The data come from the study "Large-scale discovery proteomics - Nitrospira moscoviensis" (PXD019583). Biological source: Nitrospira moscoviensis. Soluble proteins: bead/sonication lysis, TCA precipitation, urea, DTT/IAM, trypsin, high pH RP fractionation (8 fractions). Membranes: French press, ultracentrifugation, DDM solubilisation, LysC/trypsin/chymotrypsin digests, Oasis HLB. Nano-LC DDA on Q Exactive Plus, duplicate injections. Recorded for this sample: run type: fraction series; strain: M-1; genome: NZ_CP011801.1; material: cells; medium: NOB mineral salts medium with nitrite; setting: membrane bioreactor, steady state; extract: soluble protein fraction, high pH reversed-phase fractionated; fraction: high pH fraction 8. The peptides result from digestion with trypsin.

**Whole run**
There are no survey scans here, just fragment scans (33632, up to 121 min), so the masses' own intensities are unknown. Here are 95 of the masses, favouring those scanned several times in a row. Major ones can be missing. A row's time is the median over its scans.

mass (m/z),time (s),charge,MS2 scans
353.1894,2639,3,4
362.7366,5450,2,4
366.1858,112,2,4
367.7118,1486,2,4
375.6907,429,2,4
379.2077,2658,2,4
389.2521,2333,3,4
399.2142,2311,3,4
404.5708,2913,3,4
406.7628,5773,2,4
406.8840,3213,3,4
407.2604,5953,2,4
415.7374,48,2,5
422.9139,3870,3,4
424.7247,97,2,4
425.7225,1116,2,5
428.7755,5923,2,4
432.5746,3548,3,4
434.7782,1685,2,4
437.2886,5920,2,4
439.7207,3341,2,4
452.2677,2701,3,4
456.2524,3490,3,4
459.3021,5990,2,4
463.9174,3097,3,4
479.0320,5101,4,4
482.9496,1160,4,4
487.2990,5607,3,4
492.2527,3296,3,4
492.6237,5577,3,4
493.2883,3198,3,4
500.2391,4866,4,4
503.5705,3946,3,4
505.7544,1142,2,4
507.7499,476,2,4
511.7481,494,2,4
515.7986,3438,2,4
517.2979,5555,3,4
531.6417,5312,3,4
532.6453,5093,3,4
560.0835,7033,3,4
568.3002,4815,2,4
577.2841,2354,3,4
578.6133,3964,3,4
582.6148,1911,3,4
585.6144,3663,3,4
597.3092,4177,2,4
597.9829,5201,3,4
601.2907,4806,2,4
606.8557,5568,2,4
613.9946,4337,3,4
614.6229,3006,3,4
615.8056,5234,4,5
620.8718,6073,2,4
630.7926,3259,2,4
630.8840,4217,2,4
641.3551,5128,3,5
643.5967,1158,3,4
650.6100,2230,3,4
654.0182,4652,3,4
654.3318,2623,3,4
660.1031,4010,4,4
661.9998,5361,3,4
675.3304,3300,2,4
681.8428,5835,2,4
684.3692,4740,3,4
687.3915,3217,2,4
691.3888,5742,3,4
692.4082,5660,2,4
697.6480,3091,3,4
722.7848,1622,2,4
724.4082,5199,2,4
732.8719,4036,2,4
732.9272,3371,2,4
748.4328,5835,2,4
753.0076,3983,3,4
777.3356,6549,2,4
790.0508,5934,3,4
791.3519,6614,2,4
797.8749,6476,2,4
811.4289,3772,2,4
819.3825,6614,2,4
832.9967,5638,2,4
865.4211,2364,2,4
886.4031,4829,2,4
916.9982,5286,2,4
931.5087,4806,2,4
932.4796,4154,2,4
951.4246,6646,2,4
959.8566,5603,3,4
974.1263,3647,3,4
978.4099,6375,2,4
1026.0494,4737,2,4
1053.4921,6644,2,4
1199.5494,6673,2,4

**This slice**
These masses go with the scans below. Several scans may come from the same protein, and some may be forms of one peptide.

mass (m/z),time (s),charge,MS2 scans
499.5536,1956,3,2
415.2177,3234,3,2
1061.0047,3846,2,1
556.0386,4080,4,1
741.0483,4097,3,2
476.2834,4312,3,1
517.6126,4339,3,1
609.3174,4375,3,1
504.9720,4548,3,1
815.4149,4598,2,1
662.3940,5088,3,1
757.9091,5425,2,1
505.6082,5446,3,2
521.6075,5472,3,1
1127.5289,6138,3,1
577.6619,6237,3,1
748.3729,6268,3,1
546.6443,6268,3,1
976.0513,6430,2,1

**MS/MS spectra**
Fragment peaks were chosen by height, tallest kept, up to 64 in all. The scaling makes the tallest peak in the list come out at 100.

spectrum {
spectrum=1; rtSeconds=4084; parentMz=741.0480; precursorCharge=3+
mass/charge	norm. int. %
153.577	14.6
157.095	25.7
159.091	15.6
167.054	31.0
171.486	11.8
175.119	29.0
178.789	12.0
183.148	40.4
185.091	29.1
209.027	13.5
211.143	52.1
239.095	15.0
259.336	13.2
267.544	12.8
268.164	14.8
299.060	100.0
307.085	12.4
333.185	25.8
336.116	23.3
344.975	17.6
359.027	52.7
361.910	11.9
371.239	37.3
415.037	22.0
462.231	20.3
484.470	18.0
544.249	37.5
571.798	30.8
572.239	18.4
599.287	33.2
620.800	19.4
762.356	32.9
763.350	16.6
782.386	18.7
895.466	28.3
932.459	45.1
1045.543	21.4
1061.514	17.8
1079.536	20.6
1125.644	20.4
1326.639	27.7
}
Candidate sequences:
1. YGDVHPILPSPLGLYHEGTR [99%]
Labelled peaks: y8 (932.46), a5 (544.25), y5 (599.29), y6 (762.36), y10^2+ (571.80), y1 (175.12), b8 (895.47), y3 (333.19), b3 (336.12), y9 (1045.54), b10 (1079.54), y4 (462.23), b7 (782.39), b5 (572.24), internal PLG (268.16)

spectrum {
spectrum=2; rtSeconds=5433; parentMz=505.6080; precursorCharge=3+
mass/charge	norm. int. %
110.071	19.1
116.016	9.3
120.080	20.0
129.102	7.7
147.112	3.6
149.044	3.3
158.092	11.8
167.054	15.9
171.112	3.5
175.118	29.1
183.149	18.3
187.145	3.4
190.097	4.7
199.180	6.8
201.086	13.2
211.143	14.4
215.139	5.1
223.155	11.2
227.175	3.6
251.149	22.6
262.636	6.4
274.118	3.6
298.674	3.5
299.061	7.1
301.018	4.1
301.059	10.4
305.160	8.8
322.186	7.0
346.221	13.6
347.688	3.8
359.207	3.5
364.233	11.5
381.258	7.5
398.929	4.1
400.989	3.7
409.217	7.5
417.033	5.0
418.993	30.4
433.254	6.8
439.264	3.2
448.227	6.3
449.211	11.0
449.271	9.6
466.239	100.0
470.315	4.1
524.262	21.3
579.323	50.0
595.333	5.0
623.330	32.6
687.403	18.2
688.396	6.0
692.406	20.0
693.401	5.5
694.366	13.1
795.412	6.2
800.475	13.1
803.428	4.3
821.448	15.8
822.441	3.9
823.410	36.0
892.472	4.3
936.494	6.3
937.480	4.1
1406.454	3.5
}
Candidate sequences:
1. HLLC(+57.02)VAELLGSFR [99%]
Labelled peaks: y4 (466.24), y5 (579.32), b7 (823.41), b5 (623.33), y1 (175.12), b2 (251.15), b4 (524.26), y6 (692.41), F immonium (120.08), H immonium (110.07), y7 (821.45), b3-H2O (346.22), internal AE (201.09), b6 (694.37), y1-NH3 (158.09), b3 (364.23), a2 (223.16), y4-NH3 (449.21), y2-NH3 (305.16), y3 (409.22), y2 (322.19), internal LL-CO (199.18), b4^2+ (262.64), y4-H2O (448.23), b8 (936.49), a7 (795.41), a5 (595.33), b6^2+ (347.69), internal LL (227.18), internal LC(+57.02) (274.12), internal VA (171.11)

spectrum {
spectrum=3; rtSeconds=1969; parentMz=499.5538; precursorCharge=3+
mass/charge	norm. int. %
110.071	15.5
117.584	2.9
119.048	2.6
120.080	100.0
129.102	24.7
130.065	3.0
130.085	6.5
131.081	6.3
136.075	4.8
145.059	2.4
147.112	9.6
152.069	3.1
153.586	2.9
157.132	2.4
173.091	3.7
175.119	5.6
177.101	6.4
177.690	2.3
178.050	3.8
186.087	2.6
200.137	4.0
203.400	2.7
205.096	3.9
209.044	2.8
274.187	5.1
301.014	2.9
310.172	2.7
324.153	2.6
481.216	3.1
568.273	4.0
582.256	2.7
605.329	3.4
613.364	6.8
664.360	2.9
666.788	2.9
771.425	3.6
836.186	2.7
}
Candidate sequences: unassigned

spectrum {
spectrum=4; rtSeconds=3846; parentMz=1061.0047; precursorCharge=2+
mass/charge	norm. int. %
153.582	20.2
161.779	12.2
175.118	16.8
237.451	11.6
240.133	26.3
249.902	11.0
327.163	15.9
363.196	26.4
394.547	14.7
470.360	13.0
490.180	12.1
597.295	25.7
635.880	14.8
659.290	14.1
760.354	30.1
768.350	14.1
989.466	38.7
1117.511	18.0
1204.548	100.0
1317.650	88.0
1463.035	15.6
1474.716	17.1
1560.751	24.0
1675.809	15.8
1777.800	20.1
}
Candidate sequences:
1. GTVSTDSGVLSQTQYSFSTR [99%]
Labelled peaks: y10 (1204.55), y11 (1317.65), y8 (989.47), y6 (760.35), y3 (363.20), b3-H2O (240.13), y5 (597.30), y14 (1560.75), y9 (1117.51), y1 (175.12), b4-H2O (327.16), y15 (1675.81)

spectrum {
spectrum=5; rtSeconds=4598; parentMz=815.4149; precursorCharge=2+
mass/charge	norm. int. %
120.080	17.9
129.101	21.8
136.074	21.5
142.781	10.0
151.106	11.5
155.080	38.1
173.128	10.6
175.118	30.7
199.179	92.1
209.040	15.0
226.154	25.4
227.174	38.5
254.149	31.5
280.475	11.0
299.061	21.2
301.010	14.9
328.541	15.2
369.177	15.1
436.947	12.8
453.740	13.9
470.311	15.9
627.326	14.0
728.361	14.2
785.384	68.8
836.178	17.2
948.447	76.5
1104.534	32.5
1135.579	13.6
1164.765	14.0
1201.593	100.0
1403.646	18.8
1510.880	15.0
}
Candidate sequences:
1. LLSDPGVYGTFAAYR [99%]
Labelled peaks: y11 (1201.59), a2 (199.18), y8 (948.45), y7 (785.38), b2 (227.17), internal PG (155.08), y10 (1104.53), internal PGV (254.15), y1 (175.12), Y immonium (136.07), y13 (1403.65), F immonium (120.08), y6 (728.36), y5 (627.33)

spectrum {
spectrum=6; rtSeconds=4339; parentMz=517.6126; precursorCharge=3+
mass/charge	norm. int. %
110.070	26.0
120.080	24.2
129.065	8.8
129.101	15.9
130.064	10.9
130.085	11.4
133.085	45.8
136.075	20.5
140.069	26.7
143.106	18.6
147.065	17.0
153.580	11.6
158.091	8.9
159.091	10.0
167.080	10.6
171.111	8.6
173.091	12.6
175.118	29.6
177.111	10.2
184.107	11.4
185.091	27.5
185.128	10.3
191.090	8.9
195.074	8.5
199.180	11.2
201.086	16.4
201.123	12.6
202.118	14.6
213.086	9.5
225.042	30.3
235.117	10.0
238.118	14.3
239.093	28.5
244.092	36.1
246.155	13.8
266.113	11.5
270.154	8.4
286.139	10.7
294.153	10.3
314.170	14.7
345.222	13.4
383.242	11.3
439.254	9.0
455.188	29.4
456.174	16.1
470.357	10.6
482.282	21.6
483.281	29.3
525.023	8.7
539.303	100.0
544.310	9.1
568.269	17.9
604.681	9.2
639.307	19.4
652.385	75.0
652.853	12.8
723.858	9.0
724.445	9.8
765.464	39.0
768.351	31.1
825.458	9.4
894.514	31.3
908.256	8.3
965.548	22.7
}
Candidate sequences:
1. QTAGDLAELLGHVAR [99%]
Labelled peaks: y5 (539.30), y6 (652.39), y7 (765.46), internal AGD (244.09), y8 (894.51), b8-H2O (768.35), y1 (175.12), b5-H2O (455.19), y9^2+ (483.28), H immonium (110.07), y9 (965.55), y4 (482.28), b7-H2O (639.31), b6-H2O (568.27), internal AE (201.09), b5-NH3 (456.17), internal LAE (314.17), a2 (202.12), y2 (246.16), y3 (345.22), y13-NH3^2+ (652.85), internal TA (173.09), y7^2+ (383.24), internal GDL (286.14), internal LA (185.13), internal GHV (294.15), b2-NH3 (213.09), y1-NH3 (158.09), internal AG (129.07), internal LG (171.11), y5^2+ (270.15)

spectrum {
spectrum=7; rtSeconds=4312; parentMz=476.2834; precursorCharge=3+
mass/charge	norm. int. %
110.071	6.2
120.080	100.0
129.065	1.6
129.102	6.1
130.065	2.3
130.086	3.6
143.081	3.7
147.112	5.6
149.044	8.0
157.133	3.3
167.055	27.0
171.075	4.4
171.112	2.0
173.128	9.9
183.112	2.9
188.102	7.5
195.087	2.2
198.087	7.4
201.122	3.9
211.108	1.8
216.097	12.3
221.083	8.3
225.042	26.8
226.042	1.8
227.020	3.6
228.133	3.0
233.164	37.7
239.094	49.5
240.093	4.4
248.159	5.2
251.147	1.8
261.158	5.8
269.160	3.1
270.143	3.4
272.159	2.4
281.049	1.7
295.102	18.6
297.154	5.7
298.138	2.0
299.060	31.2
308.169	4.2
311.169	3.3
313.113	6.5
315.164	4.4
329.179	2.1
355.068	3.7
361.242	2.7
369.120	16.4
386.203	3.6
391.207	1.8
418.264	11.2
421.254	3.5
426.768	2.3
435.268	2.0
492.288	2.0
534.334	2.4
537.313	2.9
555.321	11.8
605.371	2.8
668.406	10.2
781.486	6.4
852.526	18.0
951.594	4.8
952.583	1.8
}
Candidate sequences:
1. FLNTVAILHGLTK [99%]
Labelled peaks: F immonium (120.08), a2 (233.16), y8 (852.53), internal NT (216.10), y5 (555.32), y4 (418.26), y6 (668.41), internal NT-CO (188.10), internal NT-H2O (198.09), y7 (781.49), H immonium (110.07), y1-H2O (129.10), b2 (261.16), internal NTV-H2O (297.15), y1 (147.11), y2 (248.16), y9 (951.59), internal NTV (315.16), internal LHG (308.17), y4-NH3^2+ (201.12), internal NTVA (386.20), y1-NH3 (130.09), internal ILHG (421.25), internal LNT-H2O (311.17), y5-H2O^2+ (269.16), internal LN (228.13), y5-H2O (537.31), y3 (361.24), internal TVA (272.16), y8^2+ (426.77), internal HG (195.09), internal LNT (329.18), internal AILH (435.27), internal VA (171.11), internal LH (251.15)

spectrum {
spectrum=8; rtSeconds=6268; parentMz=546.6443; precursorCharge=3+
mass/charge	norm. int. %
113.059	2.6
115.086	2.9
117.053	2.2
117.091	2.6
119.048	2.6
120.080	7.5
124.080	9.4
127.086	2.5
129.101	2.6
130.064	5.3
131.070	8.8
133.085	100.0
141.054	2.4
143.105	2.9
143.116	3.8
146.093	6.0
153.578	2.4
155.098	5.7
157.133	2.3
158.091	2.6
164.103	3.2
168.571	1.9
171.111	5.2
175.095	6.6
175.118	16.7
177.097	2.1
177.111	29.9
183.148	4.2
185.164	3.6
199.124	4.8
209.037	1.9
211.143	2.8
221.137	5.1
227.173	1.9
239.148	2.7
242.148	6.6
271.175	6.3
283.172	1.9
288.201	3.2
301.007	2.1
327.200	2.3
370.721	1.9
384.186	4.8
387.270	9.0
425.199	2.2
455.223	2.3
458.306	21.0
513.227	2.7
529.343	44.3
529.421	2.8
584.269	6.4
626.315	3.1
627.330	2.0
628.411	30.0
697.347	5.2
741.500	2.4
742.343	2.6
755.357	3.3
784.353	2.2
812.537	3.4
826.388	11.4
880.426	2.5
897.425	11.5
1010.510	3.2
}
Candidate sequences:
1. APSAQELEAIVAAVLR [99%]
Labelled peaks: y5 (529.34), y6 (628.41), y4 (458.31), y1 (175.12), b9 (897.43), b8 (826.39), y3 (387.27), internal VAA (242.15), b6 (584.27), y2-NH3 (271.18), b7 (697.35), internal PSAQ (384.19), y8 (812.54), y2 (288.20), b10 (1010.51), internal PSAQEL (626.32), internal PSAQE (513.23), y1-NH3 (158.09), y7 (741.50), b5 (455.22)

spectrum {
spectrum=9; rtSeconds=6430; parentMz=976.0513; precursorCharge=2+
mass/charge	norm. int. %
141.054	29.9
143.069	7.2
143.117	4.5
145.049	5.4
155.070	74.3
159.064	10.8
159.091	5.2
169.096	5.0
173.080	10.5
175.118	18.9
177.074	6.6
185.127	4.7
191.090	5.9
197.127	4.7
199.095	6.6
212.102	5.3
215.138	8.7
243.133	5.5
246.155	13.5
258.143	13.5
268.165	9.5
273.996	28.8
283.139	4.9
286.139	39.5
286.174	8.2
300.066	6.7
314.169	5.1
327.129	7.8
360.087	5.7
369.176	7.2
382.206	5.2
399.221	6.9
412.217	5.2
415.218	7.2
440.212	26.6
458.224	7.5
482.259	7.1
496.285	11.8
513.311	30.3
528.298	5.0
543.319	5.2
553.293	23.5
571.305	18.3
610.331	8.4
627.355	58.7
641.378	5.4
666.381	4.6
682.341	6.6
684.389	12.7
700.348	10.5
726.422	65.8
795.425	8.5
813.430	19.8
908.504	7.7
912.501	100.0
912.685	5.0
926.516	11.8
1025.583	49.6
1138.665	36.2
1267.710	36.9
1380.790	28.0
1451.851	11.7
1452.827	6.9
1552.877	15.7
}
Candidate sequences:
1. DGIITALELLWVNPAVAR [99%]
Labelled peaks: y8 (912.50), y7 (726.42), y6 (627.36), y9 (1025.58), b3 (286.14), y11 (1267.71), y10 (1138.67), y5 (513.31), y12 (1380.79), b6-H2O (553.29), b8 (813.43), y1 (175.12), b6 (571.31), y14 (1552.88), y2 (246.16), a3 (258.14), b7 (684.39), y5-NH3 (496.29), b9 (926.52), internal PAV (268.17), internal IT (215.14), b8-H2O (795.43), y6-NH3 (610.33), internal ITA (286.17), b9-H2O (908.50), internal TALE (415.22), b5-H2O (482.26), b4 (399.22), internal LE (243.13), internal NP (212.10), W immonium (159.09), internal VNPA (382.21), internal ALE (314.17), internal PA (169.10), internal NPA (283.14), internal AL (185.13), internal IT-H2O (197.13), b7-H2O (666.38)

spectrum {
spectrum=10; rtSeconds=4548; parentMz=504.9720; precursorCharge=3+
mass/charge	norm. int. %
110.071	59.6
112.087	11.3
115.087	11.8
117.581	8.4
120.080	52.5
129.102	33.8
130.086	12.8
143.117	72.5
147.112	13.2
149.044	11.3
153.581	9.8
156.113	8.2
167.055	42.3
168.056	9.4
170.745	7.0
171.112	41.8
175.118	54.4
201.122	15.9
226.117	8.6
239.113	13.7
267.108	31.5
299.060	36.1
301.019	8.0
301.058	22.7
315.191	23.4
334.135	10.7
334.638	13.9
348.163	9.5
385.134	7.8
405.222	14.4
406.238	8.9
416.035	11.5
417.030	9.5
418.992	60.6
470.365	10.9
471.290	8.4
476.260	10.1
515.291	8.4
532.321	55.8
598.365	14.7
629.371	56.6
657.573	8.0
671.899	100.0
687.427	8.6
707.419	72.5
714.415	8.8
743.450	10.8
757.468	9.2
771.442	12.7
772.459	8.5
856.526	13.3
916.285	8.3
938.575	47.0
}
Candidate sequences:
1. VAFTRPVLPPFLR [99%]
Labelled peaks: y11^2+ (671.90), y12^2+ (707.42), a2 (143.12), y5 (629.37), y4 (532.32), y1 (175.12), F immonium (120.08), y8 (938.58), b2 (171.11), y5^2+ (315.19), y10^2+ (598.37), internal FTR (405.22), b7 (771.44), R-NH3 immonium (112.09), a7 (743.45), internal AFTR (476.26), y4-NH3 (515.29)

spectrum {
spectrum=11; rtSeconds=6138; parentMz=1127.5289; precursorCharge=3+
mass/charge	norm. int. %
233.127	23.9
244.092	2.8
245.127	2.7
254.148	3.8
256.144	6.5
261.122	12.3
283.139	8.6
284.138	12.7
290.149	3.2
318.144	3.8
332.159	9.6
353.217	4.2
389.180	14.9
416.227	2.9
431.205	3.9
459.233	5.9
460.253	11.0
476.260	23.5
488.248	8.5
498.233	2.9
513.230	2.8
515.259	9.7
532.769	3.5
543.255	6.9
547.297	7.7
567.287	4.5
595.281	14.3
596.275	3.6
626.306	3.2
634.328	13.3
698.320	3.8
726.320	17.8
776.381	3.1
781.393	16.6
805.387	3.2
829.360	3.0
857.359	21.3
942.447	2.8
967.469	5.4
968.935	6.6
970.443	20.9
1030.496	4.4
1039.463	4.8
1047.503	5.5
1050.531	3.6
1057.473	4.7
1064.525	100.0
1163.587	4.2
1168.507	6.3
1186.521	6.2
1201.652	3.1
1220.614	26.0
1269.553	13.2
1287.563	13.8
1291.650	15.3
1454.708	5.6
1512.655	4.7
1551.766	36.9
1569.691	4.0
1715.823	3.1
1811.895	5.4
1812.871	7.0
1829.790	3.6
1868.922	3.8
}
Candidate sequences:
1. SAADLHMMISETPQGPYPYAGVPWFSAPFGR [99%]
Labelled peaks: y9 (1064.53), y14 (1551.77), y11 (1220.61), internal PY-CO (233.13), y4 (476.26), b8 (857.36), b9 (970.44), b7 (726.32), y7 (781.39), y12 (1291.65), internal PYAG (389.18), b6 (595.28), b12 (1287.56), y6 (634.33), b12-H2O (1269.55), internal PW (284.14), internal PY (261.12), internal PYA (332.16), internal PQG (283.14), internal PYAGV (488.25), y5 (547.30), internal PQGPY (543.26), internal PW-CO (256.14), b11-H2O (1168.51), b11 (1186.52), y4-NH3 (459.23), y13 (1454.71), y19^2+ (1047.50), y8 (967.47), y16 (1811.90), b10-H2O (1039.46), b10 (1057.47), b14 (1512.66), a6 (567.29), y10 (1163.59), b15 (1569.69), internal PWF (431.21), a7 (698.32), y17 (1868.92), internal GPY (318.14), internal GVP (254.15), b17 (1829.79), y9^2+ (532.77), y14^2+ (776.38), a8 (829.36), internal LHMM (513.23), a9 (942.45), internal PF (245.13)

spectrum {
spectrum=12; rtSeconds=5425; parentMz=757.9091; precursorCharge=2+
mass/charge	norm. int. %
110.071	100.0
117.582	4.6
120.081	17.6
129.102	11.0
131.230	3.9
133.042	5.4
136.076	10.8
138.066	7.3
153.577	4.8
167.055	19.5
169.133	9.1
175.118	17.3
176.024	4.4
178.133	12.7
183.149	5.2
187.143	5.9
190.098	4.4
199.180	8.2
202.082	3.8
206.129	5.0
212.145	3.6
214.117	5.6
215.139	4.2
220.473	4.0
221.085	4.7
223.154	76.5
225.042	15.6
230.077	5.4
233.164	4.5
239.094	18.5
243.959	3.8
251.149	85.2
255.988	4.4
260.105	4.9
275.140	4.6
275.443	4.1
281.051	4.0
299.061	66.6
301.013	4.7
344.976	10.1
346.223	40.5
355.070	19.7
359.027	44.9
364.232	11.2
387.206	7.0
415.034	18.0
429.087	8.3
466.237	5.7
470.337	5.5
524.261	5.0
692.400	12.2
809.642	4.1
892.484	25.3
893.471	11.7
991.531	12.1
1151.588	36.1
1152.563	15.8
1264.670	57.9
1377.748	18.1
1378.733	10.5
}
Same neutral mass as scan 2, at another charge and at about the same time. Recurring here: that scan's b2, b3, b4, y1, y4 and y6.
Candidate sequences:
1. HLLC(+57.02)VAELLGSFR [99%]
Labelled peaks: H immonium (110.07), b2 (251.15), a2 (223.15), y11 (1264.67), b3-H2O (346.22), y10 (1151.59), y8 (892.48), y12 (1377.75), F immonium (120.08), y1 (175.12), y6 (692.40), b3 (364.23), internal LLC(+57.02) (387.21), y4 (466.24), C(cam) immonium (133.04), b4 (524.26), internal C(+57.02)V (260.11)

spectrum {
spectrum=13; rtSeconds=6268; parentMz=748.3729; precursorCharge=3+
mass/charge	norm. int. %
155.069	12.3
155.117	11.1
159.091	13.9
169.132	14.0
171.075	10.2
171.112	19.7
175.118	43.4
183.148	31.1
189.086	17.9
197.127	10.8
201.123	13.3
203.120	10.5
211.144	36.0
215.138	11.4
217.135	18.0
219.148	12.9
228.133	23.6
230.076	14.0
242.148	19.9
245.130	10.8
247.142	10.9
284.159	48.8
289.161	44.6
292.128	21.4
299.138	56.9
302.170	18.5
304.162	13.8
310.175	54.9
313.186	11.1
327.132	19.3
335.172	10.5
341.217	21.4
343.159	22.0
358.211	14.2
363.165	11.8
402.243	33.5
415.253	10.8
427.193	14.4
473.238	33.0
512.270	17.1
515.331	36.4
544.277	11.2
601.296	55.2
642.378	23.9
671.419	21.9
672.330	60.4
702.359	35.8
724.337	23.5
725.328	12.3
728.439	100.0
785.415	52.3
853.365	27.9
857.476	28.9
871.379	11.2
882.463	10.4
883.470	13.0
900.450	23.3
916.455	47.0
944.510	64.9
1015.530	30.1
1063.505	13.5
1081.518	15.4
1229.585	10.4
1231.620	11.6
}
Candidate sequences:
1. YYGTVDATPLFVMLAGAYYK [99%]
Labelled peaks: y6 (672.33), a2 (299.14), y5 (601.30), y2 (310.18), y7 (785.42), y8 (916.46), y3 (473.24), y9 (1015.53), b8-H2O (853.37), internal GAY (292.13), internal LAG (242.15), b2 (327.13), b10 (1081.52), internal PLF (358.21), b10-H2O (1063.51), internal AGAY (363.17), b8 (871.38), y4 (544.28), internal LAGA (313.19)

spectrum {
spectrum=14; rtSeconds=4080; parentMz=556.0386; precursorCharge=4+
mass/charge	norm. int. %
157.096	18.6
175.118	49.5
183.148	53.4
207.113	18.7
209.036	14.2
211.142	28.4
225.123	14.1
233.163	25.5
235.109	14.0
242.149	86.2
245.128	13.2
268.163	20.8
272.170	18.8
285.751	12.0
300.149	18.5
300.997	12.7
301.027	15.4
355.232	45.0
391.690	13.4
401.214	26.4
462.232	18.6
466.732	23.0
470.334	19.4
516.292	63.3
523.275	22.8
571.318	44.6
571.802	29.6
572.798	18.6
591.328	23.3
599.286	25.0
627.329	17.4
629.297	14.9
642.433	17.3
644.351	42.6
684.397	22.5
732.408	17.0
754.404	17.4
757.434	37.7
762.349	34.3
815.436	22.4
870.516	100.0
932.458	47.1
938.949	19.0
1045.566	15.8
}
The same neutral mass as scan 1, in a different charge state and at about the same time. Recurring here: that scan's y1, y4, y5, y6, y8 and y10^2+.
Candidate sequences:
1. YGDVHPILPSPLGLYHEGTR [90%]
Labelled peaks: y1 (175.12), y8 (932.46), y6 (762.35), y10^2+ (571.80), y5 (599.29), y8^2+ (466.73), y9^2+ (523.28), internal PLG (268.16), y4 (462.23), y5^2+ (300.15), b7^2+ (391.69)
Apparently also in the isolation window: LQLLQPFPR (2+, m/z 556.33): b2 (242.15), y2 (272.17), b3 (355.23), y4 (516.29), y5 (644.35), y6 (757.43), y7 (870.52)

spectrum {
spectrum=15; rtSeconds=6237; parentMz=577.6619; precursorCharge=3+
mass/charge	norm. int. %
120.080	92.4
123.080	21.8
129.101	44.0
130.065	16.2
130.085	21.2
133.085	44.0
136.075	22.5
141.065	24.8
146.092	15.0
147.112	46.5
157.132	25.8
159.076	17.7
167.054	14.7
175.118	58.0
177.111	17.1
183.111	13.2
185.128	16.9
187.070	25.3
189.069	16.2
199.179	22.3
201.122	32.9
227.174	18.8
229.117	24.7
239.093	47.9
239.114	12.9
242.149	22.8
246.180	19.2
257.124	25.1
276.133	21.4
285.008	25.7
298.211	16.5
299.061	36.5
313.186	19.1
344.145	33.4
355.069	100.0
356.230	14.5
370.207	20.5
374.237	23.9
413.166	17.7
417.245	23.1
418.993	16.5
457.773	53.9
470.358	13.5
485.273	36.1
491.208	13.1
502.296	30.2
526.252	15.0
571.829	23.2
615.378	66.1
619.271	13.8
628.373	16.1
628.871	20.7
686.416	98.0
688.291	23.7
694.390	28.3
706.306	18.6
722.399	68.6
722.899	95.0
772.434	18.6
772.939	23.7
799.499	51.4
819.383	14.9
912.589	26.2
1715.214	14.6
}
Candidate sequences:
1. LDDFQSLILALQQVK [90%]
Labelled peaks: y6 (686.42), F immonium (120.08), y5 (615.38), y7 (799.50), y1 (147.11), y1-H2O (129.10), y4-NH3 (485.27), b3 (344.15), a2 (201.12), y4 (502.30), y8 (912.59), b2 (229.12), y3 (374.24), b6-H2O (688.29), y1-NH3 (130.09), internal LQQ (370.21), y2 (246.18), internal ALQ (313.19), b6 (706.31), internal ILA (298.21), b7 (819.38), y3-H2O (356.23), b5 (619.27), b4 (491.21)

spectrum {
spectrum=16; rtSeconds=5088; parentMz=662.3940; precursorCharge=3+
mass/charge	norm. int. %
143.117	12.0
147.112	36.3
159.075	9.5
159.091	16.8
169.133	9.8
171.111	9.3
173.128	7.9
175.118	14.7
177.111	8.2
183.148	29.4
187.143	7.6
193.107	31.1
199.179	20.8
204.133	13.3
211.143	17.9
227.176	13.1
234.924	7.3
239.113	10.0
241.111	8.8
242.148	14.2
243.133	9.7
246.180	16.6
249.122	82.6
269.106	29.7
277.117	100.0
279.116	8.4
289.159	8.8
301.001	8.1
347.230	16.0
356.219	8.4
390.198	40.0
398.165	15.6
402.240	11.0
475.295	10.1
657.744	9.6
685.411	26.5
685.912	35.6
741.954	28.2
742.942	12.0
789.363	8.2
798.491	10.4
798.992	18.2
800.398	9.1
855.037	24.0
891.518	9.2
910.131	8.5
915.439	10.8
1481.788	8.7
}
Candidate sequences:
1. FELLIGSQRPLLLSATVK [90%]
Labelled peaks: b2 (277.12), a2 (249.12), b3 (390.20), y1 (147.11), y13^2+ iso1 (685.91), internal PL-CO (183.15), y14^2+ (741.95), y13^2+ (685.41), y16^2+ (855.04), internal LL-CO (199.18), y15^2+ iso1 (798.99), internal PL (211.14), y2 (246.18), y3 (347.23), internal LL (227.18), internal IG-CO (143.12), y15^2+ (798.49), internal EL (243.13), internal SA (159.08), internal IG (171.11), internal ELL (356.22)

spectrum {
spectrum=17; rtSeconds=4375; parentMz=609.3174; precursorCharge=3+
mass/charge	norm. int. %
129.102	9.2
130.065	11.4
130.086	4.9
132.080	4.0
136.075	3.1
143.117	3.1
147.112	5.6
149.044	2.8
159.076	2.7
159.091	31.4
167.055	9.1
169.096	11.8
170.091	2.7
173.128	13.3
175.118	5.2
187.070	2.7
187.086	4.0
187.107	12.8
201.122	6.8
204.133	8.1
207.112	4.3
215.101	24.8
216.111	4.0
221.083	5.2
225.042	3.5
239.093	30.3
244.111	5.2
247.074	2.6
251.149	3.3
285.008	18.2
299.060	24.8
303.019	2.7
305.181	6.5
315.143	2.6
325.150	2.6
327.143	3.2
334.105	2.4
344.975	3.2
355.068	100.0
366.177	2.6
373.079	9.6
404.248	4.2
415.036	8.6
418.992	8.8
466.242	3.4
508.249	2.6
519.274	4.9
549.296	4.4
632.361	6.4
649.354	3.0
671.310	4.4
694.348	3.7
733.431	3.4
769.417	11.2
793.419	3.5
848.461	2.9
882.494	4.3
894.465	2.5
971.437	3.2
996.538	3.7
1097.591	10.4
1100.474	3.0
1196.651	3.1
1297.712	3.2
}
Candidate sequences:
1. VDAGWTVTNIHLDVTGK [99%]
Labelled peaks: W immonium (159.09), b2 (215.10), a2 (187.11), y7 (769.42), y10 (1097.59), y1-H2O (129.10), y2 (204.13), y3 (305.18), y6 (632.36), y1 (147.11), y1-NH3 (130.09), y5 (519.27), y10^2+ (549.30), y8 (882.49), y4 (404.25), y9 (996.54), y12 (1297.71), y11 (1196.65), y12^2+ (649.35), internal HLD (366.18), internal AGW (315.14), b4-H2O (325.15)

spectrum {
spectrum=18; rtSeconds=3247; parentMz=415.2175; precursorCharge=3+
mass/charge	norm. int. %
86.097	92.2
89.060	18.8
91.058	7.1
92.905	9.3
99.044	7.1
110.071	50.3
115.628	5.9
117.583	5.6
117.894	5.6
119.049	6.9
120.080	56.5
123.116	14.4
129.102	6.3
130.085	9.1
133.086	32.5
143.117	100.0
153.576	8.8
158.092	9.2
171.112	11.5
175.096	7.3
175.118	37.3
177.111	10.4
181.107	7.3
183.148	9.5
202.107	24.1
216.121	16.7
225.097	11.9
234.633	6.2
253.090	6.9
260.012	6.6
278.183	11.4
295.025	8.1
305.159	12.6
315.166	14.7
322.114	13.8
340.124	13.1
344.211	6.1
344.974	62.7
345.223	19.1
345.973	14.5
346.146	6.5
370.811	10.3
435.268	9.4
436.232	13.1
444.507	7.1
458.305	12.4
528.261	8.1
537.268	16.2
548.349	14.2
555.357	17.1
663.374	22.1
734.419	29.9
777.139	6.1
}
Candidate sequences:
1. GLSDHADILFR [99%]
Labelled peaks: a2 (143.12), L/I immonium (86.10), F immonium (120.08), H immonium (110.07), y1 (175.12), y6 (734.42), y5 (663.37), y9^2+ (537.27), y4 (548.35), internal SDH-H2O (322.11), internal SDH (340.12), y7^2+ (436.23), y2-NH3 (305.16), internal DH-CO (225.10), b2 (171.11), y3 (435.27), y1-NH3 (158.09), y9-H2O^2+ (528.26), internal DH (253.09)

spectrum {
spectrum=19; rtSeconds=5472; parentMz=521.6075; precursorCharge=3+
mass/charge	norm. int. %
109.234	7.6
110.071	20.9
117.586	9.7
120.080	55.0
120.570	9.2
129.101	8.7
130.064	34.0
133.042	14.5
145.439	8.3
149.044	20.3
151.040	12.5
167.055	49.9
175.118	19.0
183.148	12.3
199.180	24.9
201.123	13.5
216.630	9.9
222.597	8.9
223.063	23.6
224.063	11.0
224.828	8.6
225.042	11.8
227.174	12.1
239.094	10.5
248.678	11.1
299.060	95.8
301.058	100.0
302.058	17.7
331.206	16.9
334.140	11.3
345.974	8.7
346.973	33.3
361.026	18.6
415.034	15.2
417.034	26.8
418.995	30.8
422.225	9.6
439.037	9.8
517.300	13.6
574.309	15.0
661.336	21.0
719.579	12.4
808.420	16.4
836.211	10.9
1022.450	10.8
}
Candidate sequences:
1. LLLSPAC(+57.02)FSGWGVR [90%]
Labelled peaks: F immonium (120.08), a2 (199.18), y6 (661.34), y1 (175.12), y3 (331.21), y5 (574.31), C(cam) immonium (133.04), b2 (227.17), y9-NH3 (1022.45)

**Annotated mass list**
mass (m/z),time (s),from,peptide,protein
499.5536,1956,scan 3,unlabelled,-
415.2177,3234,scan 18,GLSDHADILFR,cld1
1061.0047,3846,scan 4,GTVSTDSGVLSQTQYSFSTR,osmC
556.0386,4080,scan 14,YGDVHPILPSPLGLYHEGTR,"Putative Amylo-alpha-1,6-glucosidase (A0A0K2GEB6)"
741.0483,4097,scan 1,YGDVHPILPSPLGLYHEGTR,"Putative Amylo-alpha-1,6-glucosidase (A0A0K2GEB6)"
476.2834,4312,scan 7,FLNTVAILHGLTK,cld1
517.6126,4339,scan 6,QTAGDLAELLGHVAR,"Putative Amylo-alpha-1,6-glucosidase (A0A0K2GEB6)"
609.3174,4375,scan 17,VDAGWTVTNIHLDVTGK,osmC
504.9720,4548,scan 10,VAFTRPVLPPFLR,"Putative Amylo-alpha-1,6-glucosidase (A0A0K2GEB6)"
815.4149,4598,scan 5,LLSDPGVYGTFAAYR,cld1
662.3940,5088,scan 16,FELLIGSQRPLLLSATVK,"Putative Amylo-alpha-1,6-glucosidase (A0A0K2GEB6)"
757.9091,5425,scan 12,HLLC(+57.02)VAELLGSFR,Uncharacterized protein (A0A0K2GD21)
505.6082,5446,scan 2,HLLC(+57.02)VAELLGSFR,Uncharacterized protein (A0A0K2GD21)
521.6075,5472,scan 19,LLLSPAC(+57.02)FSGWGVR,"Putative Amylo-alpha-1,6-glucosidase (A0A0K2GEB6)"
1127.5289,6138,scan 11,SAADLHMMISETPQGPYPYAGVPWFSAPFGR,"Putative Amylo-alpha-1,6-glucosidase (A0A0K2GEB6)"
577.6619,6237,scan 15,LDDFQSLILALQQVK,cld1
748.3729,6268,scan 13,YYGTVDATPLFVMLAGAYYK,"Putative Amylo-alpha-1,6-glucosidase (A0A0K2GEB6)"
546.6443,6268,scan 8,APSAQELEAIVAAVLR,GatB/YqeY domain-containing protein (A0A0K2G9A9)
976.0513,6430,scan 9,DGIITALELLWVNPAVAR,"Putative Amylo-alpha-1,6-glucosidase (A0A0K2GEB6)"

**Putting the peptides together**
- Scans 1, 6, 9, 10, 11, 13, 14, 16 and 19: 8 peptides of Putative Amylo-alpha-1,6-glucosidase (NITMOv2_2514, A0A0K2GEB6). These scans cover residues 39-58, 63-80, 272-320, 365-384, 466-480, 545-558 and 668-680 of its 722 residues.
- Scans 4 and 17: 2 peptides of Osmotically inducible, stress-inducible membrane protein (osmC, A0A0K2GCW1). These scans cover residues 18-37 and 87-103 of its 141 residues.
- Scans 5, 7, 15 and 18: 4 peptides of Chlorite dismutase (cld1, A0A0K2GA28). These scans cover residues 67-81, 121-131, 155-167 and 254-268 of its 297 residues.